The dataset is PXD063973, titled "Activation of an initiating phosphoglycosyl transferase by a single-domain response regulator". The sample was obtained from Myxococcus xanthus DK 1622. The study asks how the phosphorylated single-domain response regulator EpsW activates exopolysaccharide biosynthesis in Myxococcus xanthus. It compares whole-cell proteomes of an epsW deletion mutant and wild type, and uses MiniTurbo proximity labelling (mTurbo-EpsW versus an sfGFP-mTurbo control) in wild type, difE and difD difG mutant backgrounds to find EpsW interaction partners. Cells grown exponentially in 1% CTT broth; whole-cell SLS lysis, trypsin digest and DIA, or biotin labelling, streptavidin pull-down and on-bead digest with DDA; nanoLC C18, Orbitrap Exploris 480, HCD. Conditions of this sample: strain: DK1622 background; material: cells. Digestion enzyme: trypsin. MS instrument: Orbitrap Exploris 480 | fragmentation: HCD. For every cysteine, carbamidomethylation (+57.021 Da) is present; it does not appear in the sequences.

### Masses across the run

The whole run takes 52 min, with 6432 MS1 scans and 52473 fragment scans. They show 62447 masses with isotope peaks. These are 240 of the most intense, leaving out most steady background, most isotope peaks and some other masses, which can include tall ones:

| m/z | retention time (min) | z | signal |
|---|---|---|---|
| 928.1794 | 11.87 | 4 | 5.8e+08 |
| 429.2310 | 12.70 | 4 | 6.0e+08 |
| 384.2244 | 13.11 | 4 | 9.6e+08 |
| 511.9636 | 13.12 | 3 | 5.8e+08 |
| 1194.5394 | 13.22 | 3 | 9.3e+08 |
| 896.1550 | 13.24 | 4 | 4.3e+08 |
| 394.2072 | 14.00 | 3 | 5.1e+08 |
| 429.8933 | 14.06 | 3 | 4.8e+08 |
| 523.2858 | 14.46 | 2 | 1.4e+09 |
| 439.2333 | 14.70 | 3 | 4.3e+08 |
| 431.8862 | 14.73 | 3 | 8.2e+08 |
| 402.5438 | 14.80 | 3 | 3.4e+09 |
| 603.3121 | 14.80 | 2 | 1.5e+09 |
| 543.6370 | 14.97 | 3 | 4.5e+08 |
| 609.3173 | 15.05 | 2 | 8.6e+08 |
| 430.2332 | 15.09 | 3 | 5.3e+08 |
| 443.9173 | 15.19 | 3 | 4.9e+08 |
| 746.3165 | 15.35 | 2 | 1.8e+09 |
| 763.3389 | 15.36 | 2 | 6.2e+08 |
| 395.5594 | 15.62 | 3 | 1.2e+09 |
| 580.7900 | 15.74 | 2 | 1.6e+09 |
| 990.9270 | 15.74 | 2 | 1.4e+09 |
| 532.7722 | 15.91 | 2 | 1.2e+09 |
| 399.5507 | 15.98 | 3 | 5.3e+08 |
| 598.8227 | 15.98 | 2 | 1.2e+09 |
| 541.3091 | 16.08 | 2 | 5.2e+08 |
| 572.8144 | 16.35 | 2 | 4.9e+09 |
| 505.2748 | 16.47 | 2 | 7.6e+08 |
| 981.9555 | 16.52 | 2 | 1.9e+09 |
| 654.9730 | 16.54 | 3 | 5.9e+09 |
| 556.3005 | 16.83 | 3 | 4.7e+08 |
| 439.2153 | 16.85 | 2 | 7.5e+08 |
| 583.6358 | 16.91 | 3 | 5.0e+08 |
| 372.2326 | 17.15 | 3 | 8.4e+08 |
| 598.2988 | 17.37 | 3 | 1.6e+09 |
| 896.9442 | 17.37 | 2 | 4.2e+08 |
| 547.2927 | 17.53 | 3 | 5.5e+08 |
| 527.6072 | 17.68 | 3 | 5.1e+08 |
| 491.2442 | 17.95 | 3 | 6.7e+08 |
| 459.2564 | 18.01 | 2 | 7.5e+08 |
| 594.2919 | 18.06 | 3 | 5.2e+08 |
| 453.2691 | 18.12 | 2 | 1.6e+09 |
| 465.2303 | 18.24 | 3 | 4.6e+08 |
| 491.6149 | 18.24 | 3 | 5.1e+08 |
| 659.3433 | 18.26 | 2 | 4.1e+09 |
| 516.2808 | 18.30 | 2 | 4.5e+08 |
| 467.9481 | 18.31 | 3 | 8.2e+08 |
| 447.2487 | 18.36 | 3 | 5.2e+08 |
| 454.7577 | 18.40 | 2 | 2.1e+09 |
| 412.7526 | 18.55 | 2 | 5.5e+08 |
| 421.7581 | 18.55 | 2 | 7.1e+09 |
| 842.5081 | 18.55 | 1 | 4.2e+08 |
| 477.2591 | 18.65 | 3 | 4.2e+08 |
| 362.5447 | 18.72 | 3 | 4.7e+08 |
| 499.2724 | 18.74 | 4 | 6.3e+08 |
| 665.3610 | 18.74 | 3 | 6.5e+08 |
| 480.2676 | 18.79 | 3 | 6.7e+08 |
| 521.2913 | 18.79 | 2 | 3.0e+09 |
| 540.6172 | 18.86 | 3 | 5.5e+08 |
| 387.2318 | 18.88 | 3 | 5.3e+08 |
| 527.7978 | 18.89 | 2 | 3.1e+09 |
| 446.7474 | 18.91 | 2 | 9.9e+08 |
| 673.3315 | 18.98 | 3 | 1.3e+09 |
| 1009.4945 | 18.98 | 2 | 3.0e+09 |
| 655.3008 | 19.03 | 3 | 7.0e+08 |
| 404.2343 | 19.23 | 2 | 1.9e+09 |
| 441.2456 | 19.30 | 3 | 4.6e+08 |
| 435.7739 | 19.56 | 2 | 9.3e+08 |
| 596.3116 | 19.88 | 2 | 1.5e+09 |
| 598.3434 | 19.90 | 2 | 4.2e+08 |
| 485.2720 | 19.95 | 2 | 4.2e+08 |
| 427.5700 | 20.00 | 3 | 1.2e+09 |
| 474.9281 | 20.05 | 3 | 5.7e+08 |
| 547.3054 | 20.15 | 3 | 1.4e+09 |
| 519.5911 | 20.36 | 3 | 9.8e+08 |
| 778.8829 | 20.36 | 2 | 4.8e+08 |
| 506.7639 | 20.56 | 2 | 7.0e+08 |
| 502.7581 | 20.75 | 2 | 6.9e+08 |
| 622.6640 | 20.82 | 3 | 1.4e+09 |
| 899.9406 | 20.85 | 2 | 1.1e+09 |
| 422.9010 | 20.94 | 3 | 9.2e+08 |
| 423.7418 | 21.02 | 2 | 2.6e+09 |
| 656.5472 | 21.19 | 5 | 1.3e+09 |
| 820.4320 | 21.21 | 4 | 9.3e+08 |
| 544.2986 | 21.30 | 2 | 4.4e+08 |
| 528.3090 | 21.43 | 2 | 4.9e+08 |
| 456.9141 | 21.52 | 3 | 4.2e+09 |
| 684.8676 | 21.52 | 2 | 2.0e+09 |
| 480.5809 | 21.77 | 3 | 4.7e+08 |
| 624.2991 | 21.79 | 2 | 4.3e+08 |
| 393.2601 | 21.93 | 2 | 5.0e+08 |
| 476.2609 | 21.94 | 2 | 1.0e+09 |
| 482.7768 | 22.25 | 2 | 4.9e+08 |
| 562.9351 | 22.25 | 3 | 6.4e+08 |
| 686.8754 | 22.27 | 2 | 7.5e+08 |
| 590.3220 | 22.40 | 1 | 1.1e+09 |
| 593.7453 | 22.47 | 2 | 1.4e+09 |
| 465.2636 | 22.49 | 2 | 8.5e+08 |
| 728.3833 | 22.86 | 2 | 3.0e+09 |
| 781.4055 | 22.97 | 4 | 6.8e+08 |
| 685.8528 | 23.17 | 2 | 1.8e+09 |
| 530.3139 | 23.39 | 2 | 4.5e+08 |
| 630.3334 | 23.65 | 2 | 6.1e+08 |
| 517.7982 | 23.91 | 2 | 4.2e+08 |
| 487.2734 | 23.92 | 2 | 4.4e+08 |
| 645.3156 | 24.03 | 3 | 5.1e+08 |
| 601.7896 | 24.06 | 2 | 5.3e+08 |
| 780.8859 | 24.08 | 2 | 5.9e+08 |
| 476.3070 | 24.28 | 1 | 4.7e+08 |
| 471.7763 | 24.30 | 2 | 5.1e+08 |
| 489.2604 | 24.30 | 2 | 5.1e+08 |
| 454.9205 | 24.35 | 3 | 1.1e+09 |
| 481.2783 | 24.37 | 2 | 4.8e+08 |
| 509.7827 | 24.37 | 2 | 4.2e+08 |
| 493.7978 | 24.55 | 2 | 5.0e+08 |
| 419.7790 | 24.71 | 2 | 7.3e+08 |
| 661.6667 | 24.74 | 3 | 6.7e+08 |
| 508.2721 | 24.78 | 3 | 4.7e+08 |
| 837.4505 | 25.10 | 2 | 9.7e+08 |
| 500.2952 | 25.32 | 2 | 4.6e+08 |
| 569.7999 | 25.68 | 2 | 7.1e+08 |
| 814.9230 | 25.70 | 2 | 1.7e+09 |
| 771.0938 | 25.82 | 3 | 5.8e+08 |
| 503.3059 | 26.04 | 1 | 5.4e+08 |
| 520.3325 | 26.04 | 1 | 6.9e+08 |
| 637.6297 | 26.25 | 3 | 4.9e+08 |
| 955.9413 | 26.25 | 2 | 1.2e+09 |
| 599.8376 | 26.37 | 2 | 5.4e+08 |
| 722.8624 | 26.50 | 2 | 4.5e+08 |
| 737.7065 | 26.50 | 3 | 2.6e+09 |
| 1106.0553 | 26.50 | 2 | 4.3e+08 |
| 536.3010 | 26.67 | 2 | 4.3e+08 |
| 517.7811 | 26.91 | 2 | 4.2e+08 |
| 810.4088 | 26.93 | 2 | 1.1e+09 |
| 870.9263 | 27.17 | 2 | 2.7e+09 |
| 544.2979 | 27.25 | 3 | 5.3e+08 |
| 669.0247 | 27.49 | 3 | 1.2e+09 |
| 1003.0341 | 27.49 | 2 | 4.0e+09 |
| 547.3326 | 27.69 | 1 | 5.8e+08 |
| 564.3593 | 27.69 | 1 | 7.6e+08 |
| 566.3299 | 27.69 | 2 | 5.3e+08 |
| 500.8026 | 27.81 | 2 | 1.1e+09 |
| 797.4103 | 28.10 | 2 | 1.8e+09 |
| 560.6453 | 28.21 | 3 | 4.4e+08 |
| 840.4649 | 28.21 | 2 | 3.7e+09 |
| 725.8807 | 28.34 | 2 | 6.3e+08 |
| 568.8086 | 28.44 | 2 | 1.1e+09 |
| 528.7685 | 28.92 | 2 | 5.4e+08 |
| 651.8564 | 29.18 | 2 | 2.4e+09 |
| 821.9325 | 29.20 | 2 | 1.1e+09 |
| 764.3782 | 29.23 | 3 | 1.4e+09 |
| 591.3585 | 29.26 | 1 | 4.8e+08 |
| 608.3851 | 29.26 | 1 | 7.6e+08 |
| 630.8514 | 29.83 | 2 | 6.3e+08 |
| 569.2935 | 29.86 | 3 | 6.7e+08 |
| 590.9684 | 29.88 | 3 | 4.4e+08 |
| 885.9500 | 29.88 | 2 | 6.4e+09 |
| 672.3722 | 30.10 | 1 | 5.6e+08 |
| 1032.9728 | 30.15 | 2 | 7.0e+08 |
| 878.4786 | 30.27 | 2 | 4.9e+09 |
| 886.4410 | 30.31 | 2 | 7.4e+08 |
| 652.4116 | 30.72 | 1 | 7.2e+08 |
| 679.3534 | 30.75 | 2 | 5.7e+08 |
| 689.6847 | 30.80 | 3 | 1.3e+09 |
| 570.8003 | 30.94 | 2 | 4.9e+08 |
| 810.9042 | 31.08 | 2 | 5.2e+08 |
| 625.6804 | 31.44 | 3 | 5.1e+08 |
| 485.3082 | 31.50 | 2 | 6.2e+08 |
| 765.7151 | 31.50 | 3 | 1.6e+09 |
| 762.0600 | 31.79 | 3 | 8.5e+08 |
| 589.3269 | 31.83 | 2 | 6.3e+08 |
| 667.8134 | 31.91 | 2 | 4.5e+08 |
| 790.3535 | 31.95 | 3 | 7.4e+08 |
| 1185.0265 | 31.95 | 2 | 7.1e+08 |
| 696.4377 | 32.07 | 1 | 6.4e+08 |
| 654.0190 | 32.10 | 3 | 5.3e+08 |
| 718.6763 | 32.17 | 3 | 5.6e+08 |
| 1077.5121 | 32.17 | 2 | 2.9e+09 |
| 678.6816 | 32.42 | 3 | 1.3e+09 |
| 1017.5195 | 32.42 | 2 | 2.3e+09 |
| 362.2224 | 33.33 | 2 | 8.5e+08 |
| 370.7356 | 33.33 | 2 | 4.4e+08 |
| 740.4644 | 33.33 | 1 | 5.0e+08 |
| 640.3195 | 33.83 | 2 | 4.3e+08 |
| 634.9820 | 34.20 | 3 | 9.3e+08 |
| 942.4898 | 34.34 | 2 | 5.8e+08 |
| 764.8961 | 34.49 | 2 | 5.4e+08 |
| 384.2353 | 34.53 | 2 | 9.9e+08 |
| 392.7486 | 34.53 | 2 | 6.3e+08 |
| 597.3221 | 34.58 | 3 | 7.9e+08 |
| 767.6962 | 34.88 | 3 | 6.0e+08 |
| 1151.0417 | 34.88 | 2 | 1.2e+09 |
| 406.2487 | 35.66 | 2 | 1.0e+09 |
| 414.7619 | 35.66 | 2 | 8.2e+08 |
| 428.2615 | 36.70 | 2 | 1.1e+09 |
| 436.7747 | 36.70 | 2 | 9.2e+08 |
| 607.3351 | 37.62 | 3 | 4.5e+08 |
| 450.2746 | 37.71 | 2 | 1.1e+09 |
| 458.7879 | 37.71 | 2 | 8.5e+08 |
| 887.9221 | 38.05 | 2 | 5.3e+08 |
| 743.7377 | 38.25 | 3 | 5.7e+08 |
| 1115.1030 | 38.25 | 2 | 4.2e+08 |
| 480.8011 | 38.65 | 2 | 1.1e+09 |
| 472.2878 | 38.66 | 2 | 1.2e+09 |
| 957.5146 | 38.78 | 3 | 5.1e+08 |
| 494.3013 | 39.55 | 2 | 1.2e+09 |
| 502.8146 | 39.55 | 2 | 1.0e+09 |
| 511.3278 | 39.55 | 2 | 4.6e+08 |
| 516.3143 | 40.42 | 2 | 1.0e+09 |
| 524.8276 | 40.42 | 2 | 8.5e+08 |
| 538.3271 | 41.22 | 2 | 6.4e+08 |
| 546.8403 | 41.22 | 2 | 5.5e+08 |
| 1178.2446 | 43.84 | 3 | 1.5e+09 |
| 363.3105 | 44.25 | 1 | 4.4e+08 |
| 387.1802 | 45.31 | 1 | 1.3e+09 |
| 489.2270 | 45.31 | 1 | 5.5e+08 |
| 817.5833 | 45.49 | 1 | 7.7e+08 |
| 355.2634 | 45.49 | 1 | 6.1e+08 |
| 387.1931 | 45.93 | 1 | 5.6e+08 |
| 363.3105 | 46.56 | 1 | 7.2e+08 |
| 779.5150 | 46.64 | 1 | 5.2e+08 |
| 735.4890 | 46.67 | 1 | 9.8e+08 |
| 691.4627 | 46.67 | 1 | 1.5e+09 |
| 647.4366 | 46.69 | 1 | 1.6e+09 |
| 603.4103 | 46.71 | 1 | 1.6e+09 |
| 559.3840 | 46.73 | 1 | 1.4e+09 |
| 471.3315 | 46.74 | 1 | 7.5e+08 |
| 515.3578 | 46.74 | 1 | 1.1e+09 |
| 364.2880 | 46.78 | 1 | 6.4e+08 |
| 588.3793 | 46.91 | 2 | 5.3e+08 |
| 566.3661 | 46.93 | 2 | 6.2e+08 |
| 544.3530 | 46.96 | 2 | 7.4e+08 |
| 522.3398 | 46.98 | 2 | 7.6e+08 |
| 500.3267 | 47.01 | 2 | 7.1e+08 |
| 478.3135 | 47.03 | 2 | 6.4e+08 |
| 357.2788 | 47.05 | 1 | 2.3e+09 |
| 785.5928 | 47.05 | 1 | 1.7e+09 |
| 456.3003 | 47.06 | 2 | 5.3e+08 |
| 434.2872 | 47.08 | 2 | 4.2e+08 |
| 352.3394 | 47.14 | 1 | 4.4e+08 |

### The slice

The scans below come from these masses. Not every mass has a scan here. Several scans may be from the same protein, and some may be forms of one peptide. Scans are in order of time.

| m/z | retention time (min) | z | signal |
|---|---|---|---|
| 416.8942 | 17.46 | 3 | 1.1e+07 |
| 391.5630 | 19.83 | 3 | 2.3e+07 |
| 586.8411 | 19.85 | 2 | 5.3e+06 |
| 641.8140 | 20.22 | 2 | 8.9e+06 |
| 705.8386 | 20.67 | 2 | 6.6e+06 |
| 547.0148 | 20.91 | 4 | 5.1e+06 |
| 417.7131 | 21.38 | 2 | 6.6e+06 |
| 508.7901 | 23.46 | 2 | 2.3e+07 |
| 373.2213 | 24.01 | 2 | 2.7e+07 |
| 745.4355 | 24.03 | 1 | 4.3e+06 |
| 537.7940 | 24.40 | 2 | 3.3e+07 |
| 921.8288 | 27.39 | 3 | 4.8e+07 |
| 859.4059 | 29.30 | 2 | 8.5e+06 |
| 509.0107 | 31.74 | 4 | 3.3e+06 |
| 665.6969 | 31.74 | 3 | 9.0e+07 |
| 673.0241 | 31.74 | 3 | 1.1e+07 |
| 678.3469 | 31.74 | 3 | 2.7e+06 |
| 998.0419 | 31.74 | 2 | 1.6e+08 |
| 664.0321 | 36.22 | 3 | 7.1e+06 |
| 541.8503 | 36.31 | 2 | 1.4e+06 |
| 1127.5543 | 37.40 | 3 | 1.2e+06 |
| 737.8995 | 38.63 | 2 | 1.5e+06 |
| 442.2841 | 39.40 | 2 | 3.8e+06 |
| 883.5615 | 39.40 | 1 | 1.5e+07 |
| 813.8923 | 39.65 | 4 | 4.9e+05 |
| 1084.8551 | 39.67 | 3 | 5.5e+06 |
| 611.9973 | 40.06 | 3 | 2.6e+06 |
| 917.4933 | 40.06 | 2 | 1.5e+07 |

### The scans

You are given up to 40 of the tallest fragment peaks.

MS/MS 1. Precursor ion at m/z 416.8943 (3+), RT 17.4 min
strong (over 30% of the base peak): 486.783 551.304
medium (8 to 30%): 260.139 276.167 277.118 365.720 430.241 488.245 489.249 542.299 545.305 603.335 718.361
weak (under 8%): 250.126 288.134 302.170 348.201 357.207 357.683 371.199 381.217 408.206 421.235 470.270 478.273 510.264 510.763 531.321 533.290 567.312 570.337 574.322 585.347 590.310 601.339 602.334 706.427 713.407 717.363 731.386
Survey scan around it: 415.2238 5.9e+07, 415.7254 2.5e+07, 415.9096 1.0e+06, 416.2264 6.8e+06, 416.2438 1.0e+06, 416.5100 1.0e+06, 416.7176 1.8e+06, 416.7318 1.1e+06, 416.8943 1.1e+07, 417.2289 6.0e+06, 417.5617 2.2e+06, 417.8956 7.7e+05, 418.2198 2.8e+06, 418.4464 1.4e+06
Fragment ions:
y6 2+	365.720
y7 2+	430.241
y8 2+	486.783
y9 2+	551.304
b2	277.118
y5-NH3	585.347
y6-NH3	713.407
y6-NH3 2+	357.207
y7-H2O 2+	421.235
y8-NH3 2+	478.273
y9-H2O 2+	542.299
Best hit: FELEQATVRR
Confidence: 0.90
From: ATP synthase epsilon chain (atpC, Q1CX38)

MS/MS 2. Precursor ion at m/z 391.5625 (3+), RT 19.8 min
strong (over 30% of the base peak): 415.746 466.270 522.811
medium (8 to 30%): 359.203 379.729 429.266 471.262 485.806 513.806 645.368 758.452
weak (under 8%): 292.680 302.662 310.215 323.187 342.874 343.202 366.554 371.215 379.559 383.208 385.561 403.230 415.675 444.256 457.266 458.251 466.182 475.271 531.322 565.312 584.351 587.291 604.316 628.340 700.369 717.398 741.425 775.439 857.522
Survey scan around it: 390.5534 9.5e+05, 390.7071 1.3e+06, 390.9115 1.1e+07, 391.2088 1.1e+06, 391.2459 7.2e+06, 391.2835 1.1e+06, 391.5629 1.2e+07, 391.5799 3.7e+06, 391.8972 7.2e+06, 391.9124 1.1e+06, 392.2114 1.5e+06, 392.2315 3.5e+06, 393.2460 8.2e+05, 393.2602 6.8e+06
Fragment ions:
y4	475.271
y5	604.316
y5 2+	302.662
y6	717.398
y6 2+	359.203
y7 2+	415.746
y8 2+	466.270
y9 2+	522.811
y3-NH3	371.215
y4-H2O	457.266
y4-NH3	458.251
y5-NH3	587.291
y6-NH3	700.369
y9-H2O 2+	513.806
parent-H2O 3+	385.561
Best hit: GALTLIESGRR
Confidence: 0.99
From: ATP synthase epsilon chain (atpC, Q1CX38)

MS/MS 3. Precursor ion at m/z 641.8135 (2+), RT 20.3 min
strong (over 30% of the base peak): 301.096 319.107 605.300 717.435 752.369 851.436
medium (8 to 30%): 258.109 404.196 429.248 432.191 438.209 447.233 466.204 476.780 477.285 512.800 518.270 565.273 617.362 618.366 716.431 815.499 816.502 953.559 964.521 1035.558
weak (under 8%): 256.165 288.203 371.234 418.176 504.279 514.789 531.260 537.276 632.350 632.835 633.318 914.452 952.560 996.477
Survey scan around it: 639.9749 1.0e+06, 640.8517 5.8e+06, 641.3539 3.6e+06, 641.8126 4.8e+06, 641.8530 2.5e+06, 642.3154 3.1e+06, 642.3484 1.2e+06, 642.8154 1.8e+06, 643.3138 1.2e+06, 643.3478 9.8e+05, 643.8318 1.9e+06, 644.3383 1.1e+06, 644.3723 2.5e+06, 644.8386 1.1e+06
Fragment ions:
y5	447.233
y6	518.270
y7	605.300
y8	752.369
y9	851.436
y10	964.521
y11	1035.558
b3	319.107
b4	432.191
b5	531.260
b3-H2O	301.096
a4	404.196
Best hit: CSAIVFSASGGAR
Confidence: 0.99
From: Acetyl-coenzyme A carboxylase carboxyl transferase subunit beta (accD, Q1D8V2)
Apparently also in the isolation window: AGEAHVVLSLER, charge 2, m/z 640.85; its peaks: b3 258.109, b5 466.204, y4 504.279, b6 565.273, y5 617.362, y6 716.431, y7 815.499, y8 952.560

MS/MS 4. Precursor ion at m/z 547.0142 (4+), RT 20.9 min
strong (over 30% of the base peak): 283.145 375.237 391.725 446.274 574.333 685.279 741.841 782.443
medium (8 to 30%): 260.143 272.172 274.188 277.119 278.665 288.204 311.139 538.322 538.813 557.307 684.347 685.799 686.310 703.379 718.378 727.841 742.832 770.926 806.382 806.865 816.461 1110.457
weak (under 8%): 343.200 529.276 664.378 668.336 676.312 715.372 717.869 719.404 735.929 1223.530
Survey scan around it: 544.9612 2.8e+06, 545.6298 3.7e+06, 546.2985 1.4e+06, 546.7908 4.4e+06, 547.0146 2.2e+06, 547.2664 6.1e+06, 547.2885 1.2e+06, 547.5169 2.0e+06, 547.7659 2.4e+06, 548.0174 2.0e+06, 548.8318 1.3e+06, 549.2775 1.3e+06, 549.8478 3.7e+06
Fragment ions:
y2	274.188
y3	375.237
y4	446.274
y5	574.333
y6	703.379
y7	816.461
y12 2+	717.869
b2	260.143
b13 2+	741.841
y5-NH3	557.307
y5-H2O 2+	278.665
b11-NH3	1223.530
Best hit: MKGMSSEDARFELEQATVR
Confidence: 0.90
From: ATP synthase epsilon chain (atpC, Q1CX38)

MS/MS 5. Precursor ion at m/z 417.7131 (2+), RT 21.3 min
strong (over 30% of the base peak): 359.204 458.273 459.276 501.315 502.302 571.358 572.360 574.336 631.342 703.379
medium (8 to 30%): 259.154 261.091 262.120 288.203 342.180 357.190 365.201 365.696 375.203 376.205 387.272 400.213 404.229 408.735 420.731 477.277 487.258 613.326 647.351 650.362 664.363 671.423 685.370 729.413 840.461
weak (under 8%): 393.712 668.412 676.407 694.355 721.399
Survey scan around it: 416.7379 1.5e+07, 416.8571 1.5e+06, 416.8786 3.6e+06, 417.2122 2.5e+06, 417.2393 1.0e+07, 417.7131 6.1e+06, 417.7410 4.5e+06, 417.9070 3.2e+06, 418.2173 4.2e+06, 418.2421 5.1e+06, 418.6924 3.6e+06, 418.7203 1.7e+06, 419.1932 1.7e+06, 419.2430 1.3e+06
Fragment ions:
y3	404.229
y5	574.336
y6	703.379
b2	261.091
y6-H2O	685.370
Best hit: MEGLWAK
Confidence: 0.90
From: Acetyl-coenzyme A carboxylase carboxyl transferase subunit beta (accD, Q1D8V2)
Apparently also in the isolation window: NFLVPSR, charge 2, m/z 416.74; its peaks: b2 262.120, y3 359.204, b3 375.203, y4 458.273, y5 571.358

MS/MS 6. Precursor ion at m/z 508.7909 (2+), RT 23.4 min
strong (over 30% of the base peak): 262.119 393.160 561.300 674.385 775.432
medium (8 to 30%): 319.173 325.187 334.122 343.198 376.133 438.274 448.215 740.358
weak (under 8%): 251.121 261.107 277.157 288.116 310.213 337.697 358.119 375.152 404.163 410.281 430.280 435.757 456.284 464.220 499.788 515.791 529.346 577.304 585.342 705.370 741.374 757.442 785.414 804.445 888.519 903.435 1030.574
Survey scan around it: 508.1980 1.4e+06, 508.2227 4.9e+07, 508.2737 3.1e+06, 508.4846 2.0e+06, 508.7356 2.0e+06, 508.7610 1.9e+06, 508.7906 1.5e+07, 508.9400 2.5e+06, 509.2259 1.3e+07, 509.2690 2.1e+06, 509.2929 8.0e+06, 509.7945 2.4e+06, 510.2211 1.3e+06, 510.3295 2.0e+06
Against scan 2, this peptide measures about 156.10 Da lighter. Moved by the same mass, divided by the ion's charge: that scan's y4 to 319.173 (y3 here), y5 to 448.215 (y4 here), y6 to 561.300 (y5 here), y7 2+ to 337.697 (y6 2+ here).
Fragment ions:
y3	319.173
y4	448.215
y5	561.300
y6	674.385
y6 2+	337.697
y7	775.432
y8	888.519
b4	343.198
b5	456.284
y8-H2O 2+	435.757
b4-H2O	325.187
b5-H2O	438.274
parent-H2O 2+	499.788
Best hit: GALTLIESGR
Confidence: 0.99
From: ATP synthase epsilon chain (atpC, Q1CX38)

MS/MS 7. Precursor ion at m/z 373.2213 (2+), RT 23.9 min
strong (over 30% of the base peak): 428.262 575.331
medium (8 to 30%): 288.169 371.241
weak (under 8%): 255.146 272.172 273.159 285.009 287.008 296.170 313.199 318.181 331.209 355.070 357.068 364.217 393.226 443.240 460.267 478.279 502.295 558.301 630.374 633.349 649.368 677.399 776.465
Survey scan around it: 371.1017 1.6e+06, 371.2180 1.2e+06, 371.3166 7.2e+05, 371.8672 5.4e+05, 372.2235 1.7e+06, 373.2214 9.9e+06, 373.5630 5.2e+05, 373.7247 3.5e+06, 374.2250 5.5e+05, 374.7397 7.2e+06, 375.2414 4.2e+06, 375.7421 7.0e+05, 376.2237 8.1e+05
Fragment ions:
y2	272.172
y3	371.241
y4	428.262
y5	575.331
y5 2+	288.169
b3	318.181
b6	630.374
y2-NH3	255.146
y5-NH3	558.301
parent-H2O 2+	364.217
internal-GVR	313.199
internal-FGVR	460.267
Best hit: GLFGVRP
Confidence: 0.99
From: ATP synthase epsilon chain (atpC, Q1CX38)

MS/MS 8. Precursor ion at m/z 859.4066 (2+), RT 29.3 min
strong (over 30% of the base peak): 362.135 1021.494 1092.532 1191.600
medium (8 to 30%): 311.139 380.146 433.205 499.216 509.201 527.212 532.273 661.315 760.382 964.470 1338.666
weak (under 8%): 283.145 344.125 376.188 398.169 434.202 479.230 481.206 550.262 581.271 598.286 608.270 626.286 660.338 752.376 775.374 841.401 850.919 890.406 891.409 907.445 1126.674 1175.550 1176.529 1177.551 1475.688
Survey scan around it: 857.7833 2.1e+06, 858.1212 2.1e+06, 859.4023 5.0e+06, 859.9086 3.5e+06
Fragment ions:
y3	376.188
y4	433.205
y5	532.273
y6	661.315
y7	760.382
y8	907.445
y9	964.470
y10	1021.494
y11	1092.532
y12	1191.600
y13	1338.666
b3	380.146
b4	527.212
b5	626.286
b3-H2O	362.135
b4-H2O	509.201
b5-H2O	608.270
a4	499.216
a5	598.286
internal-YF-CO	283.145
internal-YF	311.139
internal-SYF	398.169
Best hit: ESYFVAGGFVEVGNDK
Confidence: 0.99
From: ATP synthase epsilon chain (atpC, Q1CX38)

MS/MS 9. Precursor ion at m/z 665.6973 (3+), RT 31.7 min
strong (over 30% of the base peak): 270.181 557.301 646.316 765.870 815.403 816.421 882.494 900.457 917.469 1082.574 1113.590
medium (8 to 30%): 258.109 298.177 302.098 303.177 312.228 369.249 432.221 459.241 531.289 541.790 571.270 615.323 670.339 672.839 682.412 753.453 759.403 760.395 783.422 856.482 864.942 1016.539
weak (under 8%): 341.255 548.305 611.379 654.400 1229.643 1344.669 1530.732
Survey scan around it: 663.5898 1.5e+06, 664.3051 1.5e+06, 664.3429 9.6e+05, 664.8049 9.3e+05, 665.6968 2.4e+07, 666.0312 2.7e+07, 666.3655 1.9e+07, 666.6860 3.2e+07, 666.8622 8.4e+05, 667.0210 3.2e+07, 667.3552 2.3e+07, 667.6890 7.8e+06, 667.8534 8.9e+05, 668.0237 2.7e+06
Fragment ions:
y3	303.177
y4	432.221
y5	531.289
y6	646.316
y7	759.403
y8	816.421
y9	917.469
y9 2+	459.241
y10	1016.539
y11	1113.590
y11 2+	557.301
b3	312.228
b6	611.379
b7	682.412
b8	753.453
b9	882.494
internal-ADA	258.109
internal-PVT	298.177
Best hit: VLVLADAAEPVTGIDVEGAR
Confidence: 0.99
From: ATP synthase epsilon chain (atpC, Q1CX38)
Apparently also in the isolation window: VVAVVGEDFPEGHLNFLR, charge 3, m/z 666.69; its peaks: b3 270.181, b4 369.249, y7 856.482, y9 1082.574, y10 1229.643, y11 1344.669, y13 1530.732

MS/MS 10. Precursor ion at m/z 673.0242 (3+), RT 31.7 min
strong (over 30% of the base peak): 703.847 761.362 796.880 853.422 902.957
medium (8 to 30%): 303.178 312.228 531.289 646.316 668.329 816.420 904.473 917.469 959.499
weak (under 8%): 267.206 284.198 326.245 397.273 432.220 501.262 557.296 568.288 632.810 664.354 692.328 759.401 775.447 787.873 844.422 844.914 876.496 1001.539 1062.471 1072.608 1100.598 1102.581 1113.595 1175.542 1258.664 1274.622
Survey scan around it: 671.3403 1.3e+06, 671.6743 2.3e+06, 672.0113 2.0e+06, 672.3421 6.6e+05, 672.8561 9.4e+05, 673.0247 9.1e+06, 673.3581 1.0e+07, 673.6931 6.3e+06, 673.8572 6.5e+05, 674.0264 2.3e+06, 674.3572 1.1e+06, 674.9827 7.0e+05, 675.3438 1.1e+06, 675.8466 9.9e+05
Compared with scan 9, this peptide measures about 21.98 Da heavier. Recurring here: scan 9's y4, y5, y6, y7, y8, y9, y11 and y11 2+. Shifted by that mass: scan 9's b9 to 904.473.
Fragment ions:
y3	303.178
y4	432.220
y5	531.289
y6	646.316
y7	759.401
y8	816.420
y9	917.469
y11	1113.595
y11 2+	557.296
y12 2+	632.810
y13 2+	668.329
y14 2+	703.847
y15 2+	761.362
y16 2+	796.880
y17 2+	853.422
y18 2+	902.957
y19 2+	959.499
b3	312.228
b9	904.473
b11	1100.598
b13	1258.664
y16-H2O 2+	787.873
y17-H2O 2+	844.422
y17-NH3 2+	844.914
a11	1072.608
internal-VLA	284.198
internal-LVL	326.245
Best hit: VLVLADAAEPVTGIDVEGAR with a sodium ion in place of a proton (+21.982 Da) (unlocalised)
Confidence: 0.90
From: ATP synthase epsilon chain (atpC, Q1CX38)

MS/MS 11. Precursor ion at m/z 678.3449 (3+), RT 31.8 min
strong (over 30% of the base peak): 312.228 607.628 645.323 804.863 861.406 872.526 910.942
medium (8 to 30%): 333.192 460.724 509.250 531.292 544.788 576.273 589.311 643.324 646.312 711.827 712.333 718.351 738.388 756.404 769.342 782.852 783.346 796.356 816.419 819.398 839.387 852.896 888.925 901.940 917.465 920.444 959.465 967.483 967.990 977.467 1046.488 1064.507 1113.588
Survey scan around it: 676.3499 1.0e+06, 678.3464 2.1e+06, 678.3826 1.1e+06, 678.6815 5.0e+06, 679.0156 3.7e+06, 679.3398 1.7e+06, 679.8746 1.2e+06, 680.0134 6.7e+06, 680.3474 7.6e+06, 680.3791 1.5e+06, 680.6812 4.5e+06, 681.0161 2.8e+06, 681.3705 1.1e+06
Against scan 9, the neutral mass is about 37.94 Da heavier. Recurring here: scan 9's b3, y5, y6, y8, y9 and y11. Shifted by that mass: scan 9's b9 to 920.444.
Fragment ions:
y5	531.292
y6	646.312
y8	816.419
y9	917.465
y11	1113.588
y14 2+	711.827
y15 2+	769.342
y16 2+	804.863
y17 2+	861.406
y18 2+	910.942
y18 3+	607.628
y19 2+	967.483
y19 3+	645.323
b3	312.228
b9	920.444
y16-NH3 2+	796.356
y17-NH3 2+	852.896
y18-H2O 2+	901.940
y14 2+ iso1	712.333
y19 2+ iso1	967.990
Best hit: VLVLADAAEPVTGIDVEGAR, carrying a calcium ion in place of two protons (+37.947 Da) at an undetermined site
Confidence: 0.90
From: ATP synthase epsilon chain (atpC, Q1CX38)

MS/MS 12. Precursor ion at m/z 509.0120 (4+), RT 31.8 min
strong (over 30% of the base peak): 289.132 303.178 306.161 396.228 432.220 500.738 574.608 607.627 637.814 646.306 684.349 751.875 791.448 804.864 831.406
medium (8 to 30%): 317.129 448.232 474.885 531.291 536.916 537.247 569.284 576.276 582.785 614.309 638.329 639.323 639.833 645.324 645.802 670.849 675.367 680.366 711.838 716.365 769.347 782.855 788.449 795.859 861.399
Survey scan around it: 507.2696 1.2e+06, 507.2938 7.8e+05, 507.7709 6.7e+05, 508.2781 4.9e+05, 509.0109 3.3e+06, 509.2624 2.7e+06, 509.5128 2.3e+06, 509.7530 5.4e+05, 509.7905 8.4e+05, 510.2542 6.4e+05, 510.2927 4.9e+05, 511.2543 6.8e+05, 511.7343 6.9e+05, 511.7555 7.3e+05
Fragment ions:
y3	303.178
y4	432.220
y5	531.291
y6	646.306
y14 2+	711.838
y15 2+	769.347
y16 2+	804.864
y17 2+	861.399
y16-H2O 2+	795.859
Best hit: VLVLADAAEPVTGIDVEGAR + a calcium ion in place of two protons (+37.947 Da) (site open)
Confidence: 0.40
Also possible: something unlisted [0.60]
From: ATP synthase epsilon chain (atpC, Q1CX38), if the peptide is right

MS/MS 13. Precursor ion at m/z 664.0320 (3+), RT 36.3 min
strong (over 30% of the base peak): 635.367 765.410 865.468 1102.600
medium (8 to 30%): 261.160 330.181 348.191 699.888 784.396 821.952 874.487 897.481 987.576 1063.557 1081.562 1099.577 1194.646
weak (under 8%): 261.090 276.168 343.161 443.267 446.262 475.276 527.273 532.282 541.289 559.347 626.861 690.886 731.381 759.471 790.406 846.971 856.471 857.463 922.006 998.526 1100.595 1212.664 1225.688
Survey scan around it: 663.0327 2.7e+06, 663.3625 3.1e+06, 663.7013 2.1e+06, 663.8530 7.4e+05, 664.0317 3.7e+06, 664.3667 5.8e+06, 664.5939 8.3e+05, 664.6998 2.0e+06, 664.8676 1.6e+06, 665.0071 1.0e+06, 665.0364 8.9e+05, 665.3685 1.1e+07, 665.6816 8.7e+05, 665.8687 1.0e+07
Fragment ions:
y4	475.276
y12 2+	635.367
y13 2+	699.888
y14 2+	765.410
y15 2+	821.952
y16 2+	865.468
y17 2+	922.006
b2	261.160
b3	348.191
y13-H2O 2+	690.886
b3-H2O	330.181
b4-H2O	443.267
internal-ME	261.090
Best hit: FLSLMEPGALTLIESGRR
Confidence: 0.90
From: ATP synthase epsilon chain (atpC, Q1CX38)

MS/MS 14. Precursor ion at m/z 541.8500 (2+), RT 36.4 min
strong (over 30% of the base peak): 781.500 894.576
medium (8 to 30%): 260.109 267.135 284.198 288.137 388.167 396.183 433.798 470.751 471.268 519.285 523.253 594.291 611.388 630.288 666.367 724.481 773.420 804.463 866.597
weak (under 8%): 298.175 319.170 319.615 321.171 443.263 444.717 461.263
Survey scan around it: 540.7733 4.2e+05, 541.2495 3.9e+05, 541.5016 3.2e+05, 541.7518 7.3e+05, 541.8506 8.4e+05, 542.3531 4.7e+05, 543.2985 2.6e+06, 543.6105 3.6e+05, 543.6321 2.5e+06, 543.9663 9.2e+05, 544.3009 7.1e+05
Fragment ions:
b6	611.388
b7	724.481
b8	781.500
b9	894.576
y3-H2O	284.198
Best hit: AKLGQILGLLG
Confidence: 0.90
From: Acetyl-coenzyme A carboxylase carboxyl transferase subunit beta (accD, Q1D8V2)

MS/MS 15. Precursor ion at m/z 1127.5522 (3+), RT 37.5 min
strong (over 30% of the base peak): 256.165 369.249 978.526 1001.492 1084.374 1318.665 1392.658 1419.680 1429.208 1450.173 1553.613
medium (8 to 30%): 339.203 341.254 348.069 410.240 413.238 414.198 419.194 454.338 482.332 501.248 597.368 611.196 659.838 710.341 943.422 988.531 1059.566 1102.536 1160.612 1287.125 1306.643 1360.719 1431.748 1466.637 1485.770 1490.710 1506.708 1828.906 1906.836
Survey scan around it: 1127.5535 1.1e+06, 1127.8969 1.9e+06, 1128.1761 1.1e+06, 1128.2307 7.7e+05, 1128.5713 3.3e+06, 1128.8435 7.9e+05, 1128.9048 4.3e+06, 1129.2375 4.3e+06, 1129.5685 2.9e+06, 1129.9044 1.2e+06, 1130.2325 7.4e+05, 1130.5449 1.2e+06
Fragment ions:
y9	978.526
y12	1318.665
y12 2+	659.838
y24 2+	1392.658
y25 2+	1450.173
y26 2+	1506.708
b3	256.165
b4	369.249
b5	482.332
b6	597.368
a4	341.254
a5	454.338
internal-ALLD	413.238
Best hit: LAALLDPDSFEEFDKELEPQDPLGFSDSKK
Confidence: 0.60
Also possible: something unlisted [0.40]
From: Acetyl-coenzyme A carboxylase carboxyl transferase subunit beta (accD, Q1D8V2), if the peptide is right
Apparently also in the isolation window: MMSGGMPGMGMPM(ox)QLPQIAPGYTPPMGQAAMAK, charge 3, m/z 1127.84; its peaks: y10 1001.492, y11 1102.536, y14 1419.680, y15 1490.710, b15 1553.613, y18 1828.906

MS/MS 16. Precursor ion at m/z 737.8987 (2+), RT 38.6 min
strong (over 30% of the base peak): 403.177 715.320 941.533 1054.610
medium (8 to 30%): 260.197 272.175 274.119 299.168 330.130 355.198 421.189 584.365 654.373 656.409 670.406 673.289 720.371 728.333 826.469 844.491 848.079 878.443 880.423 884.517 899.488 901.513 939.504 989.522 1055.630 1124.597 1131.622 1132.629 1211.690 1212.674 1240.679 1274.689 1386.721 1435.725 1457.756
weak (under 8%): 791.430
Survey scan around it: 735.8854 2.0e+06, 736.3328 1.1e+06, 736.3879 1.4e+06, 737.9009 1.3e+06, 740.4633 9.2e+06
Fragment ions:
y6	670.406
y8	884.517
y9	941.533
y10	1054.610
y11	1240.679
b3	421.189
y3-H2O	355.198
b3-H2O	403.177
Best hit: FSWLGDVILAEPK
Confidence: 0.90
From: Acetyl-coenzyme A carboxylase carboxyl transferase subunit beta (accD, Q1D8V2)

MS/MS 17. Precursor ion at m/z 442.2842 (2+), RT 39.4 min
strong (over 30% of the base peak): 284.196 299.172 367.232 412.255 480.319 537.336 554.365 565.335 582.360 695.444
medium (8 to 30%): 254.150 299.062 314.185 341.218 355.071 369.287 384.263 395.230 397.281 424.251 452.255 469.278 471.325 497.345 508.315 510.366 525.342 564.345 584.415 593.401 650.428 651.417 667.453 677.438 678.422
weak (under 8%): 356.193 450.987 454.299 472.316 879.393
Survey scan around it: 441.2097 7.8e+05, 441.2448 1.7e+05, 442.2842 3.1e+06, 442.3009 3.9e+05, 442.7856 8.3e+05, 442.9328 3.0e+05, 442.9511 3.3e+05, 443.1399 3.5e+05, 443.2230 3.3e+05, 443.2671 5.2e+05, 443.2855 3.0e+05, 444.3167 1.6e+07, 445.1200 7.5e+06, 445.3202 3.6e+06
Against scan 14, the neutral mass is about 199.13 Da lighter. Moved by the same mass: that scan's b6 to 412.255 (b4 here), b7 to 525.342 (b5 here), b8 to 582.360 (b6 here), b9 to 695.444 (b7 here).
Fragment ions:
y5	472.316
b3	299.172
b4	412.255
b5	525.342
b6	582.360
b7	695.444
y3-H2O	284.196
y4-H2O	341.218
b4-NH3	395.230
b5-NH3	508.315
b6-H2O	564.345
b6-NH3	565.335
b7-H2O	677.438
b7-NH3	678.422
a4	384.263
a5	497.345
a6	554.365
a7	667.453
internal-ILGL	397.281
Best hit: LGQILGLLG
Confidence: 0.99
From: Acetyl-coenzyme A carboxylase carboxyl transferase subunit beta (accD, Q1D8V2)

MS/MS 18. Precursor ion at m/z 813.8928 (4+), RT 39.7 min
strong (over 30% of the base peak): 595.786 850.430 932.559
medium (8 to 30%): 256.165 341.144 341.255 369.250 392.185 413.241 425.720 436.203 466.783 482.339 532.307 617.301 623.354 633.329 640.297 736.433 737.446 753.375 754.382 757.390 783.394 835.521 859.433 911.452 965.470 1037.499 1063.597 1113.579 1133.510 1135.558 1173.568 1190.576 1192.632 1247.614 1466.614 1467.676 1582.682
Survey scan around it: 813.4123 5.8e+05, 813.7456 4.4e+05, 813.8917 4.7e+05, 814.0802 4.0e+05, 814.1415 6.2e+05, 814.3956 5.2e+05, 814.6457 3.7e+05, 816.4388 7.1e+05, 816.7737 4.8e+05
Fragment ions:
y4	436.203
y6	640.297
y7	753.375
y8	850.430
y8 2+	425.720
y9	965.470
y11	1190.576
y11 2+	595.786
b3	256.165
b4	369.250
b5	482.339
b20-H2O 2+	1135.558
a4	341.255
internal-PQD	341.144
internal-ALLD	413.241
Best hit: LAALLDPDSFEEFDKELEPQDPLGFSDSK
Confidence: 0.90
From: Acetyl-coenzyme A carboxylase carboxyl transferase subunit beta (accD, Q1D8V2)

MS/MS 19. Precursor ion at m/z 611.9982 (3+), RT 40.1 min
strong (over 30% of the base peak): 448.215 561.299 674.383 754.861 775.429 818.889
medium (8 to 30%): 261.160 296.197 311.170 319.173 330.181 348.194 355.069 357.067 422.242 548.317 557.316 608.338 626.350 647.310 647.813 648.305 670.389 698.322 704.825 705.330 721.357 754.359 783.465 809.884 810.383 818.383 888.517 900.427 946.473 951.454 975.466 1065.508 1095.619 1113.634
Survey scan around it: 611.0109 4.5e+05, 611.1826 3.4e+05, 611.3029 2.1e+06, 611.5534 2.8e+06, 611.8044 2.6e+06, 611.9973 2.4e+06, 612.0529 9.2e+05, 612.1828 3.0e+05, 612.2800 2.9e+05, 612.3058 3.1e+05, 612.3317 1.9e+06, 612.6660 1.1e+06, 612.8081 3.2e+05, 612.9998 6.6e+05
Relative to scan 13, the neutral mass is about 156.10 Da lighter. Shared peaks include scan 13's b2 and b3. Moved by the same mass, divided by the ion's charge: scan 13's y4 to 319.173 (y3 here), y12 2+ to 557.316 (y11 2+ here).
Fragment ions:
y3	319.173
y4	448.215
y5	561.299
y6	674.383
y7	775.429
y8	888.517
y11	1113.634
y11 2+	557.316
b2	261.160
b3	348.194
b6	721.357
b9	946.473
y11-H2O	1095.619
y11-H2O 2+	548.317
b3-H2O	330.181
Best hit: FLSLMEPGALTLIESGR
Confidence: 0.99
From: ATP synthase epsilon chain (atpC, Q1CX38)

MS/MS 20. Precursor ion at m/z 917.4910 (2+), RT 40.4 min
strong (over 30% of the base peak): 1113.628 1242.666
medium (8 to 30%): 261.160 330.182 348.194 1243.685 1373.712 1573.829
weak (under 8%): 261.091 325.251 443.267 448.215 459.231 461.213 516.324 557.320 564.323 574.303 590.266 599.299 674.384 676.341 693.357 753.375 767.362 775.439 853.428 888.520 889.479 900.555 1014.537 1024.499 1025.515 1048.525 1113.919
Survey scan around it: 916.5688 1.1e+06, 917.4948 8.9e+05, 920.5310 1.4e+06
The same neutral mass as scan 19, at another charge and at about the same time. The peaks in common include scan 19's b2, b3, y4, y6, y7, y8, y11 and y11 2+.
Fragment ions:
y4	448.215
y6	674.384
y7	775.439
y8	888.520
y11	1113.628
y11 2+	557.320
y12	1242.666
y13	1373.712
y15	1573.829
b2	261.160
b3	348.194
b3-H2O	330.182
b4-H2O	443.267
b5-H2O	574.303
internal-ME	261.091
Best hit: FLSLMEPGALTLIESGR
Confidence: 0.99
From: ATP synthase epsilon chain (atpC, Q1CX38)

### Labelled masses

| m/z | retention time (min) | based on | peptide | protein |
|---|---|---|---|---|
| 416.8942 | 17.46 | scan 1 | FELEQATVRR | atpC |
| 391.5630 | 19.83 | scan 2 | GALTLIESGRR | atpC |
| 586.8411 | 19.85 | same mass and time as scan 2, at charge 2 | GALTLIESGRR | atpC |
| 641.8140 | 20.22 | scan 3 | CSAIVFSASGGAR | accD |
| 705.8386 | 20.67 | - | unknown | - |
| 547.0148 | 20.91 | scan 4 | MKGMSSEDARFELEQATVR | atpC |
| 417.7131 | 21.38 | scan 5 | MEGLWAK | accD |
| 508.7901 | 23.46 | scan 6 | GALTLIESGR | atpC |
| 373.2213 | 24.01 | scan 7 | GLFGVRP | atpC |
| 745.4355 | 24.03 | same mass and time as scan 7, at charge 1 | GLFGVRP | atpC |
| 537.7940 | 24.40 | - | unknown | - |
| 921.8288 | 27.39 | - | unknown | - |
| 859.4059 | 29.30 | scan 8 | ESYFVAGGFVEVGNDK | atpC |
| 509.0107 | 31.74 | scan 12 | VLVLADAAEPVTGIDVEGAR with a calcium ion in place of two protons (+37.947 Da); the site is not settled (only a guess) | atpC, if the peptide is right |
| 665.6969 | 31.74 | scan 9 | VLVLADAAEPVTGIDVEGAR | atpC |
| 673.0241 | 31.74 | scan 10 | VLVLADAAEPVTGIDVEGAR plus a sodium ion in place of a proton (+21.982 Da), site not determined | atpC |
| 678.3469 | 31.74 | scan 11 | VLVLADAAEPVTGIDVEGAR + a calcium ion in place of two protons (+37.947 Da) (site open) | atpC |
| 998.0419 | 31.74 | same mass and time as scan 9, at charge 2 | VLVLADAAEPVTGIDVEGAR | atpC |
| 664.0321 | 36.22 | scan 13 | FLSLMEPGALTLIESGRR | atpC |
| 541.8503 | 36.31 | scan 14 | AKLGQILGLLG | accD |
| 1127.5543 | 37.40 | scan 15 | LAALLDPDSFEEFDKELEPQDPLGFSDSKK (uncertain) | accD, if the peptide is right |
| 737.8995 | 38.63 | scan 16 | FSWLGDVILAEPK | accD |
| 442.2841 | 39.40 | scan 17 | LGQILGLLG | accD |
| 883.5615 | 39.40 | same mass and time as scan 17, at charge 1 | LGQILGLLG | accD |
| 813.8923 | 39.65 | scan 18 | LAALLDPDSFEEFDKELEPQDPLGFSDSK | accD |
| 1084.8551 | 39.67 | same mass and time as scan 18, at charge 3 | LAALLDPDSFEEFDKELEPQDPLGFSDSK | accD |
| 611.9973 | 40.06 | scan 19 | FLSLMEPGALTLIESGR | atpC |
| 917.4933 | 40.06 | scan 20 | FLSLMEPGALTLIESGR | atpC |

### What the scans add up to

- Scans 1, 2, 4, 6, 7, 8, 9, 10, 11, 13, 19 and 20: 9 peptides of ATP synthase epsilon chain (atpC, Q1CX38). These scans cover residues 30-36, 41-94 and 104-123 of its 136 residues. Scan 12 may belong here too.
- Scans 3, 5, 14, 16, 17 and 18: 6 peptides of Acetyl-coenzyme A carboxylase carboxyl transferase subunit beta (accD, Q1D8V2). These scans cover residues 25-31, 66-94, 159-171, 215-227 and 273-283 of its 283 residues. Scan 15 may belong here too.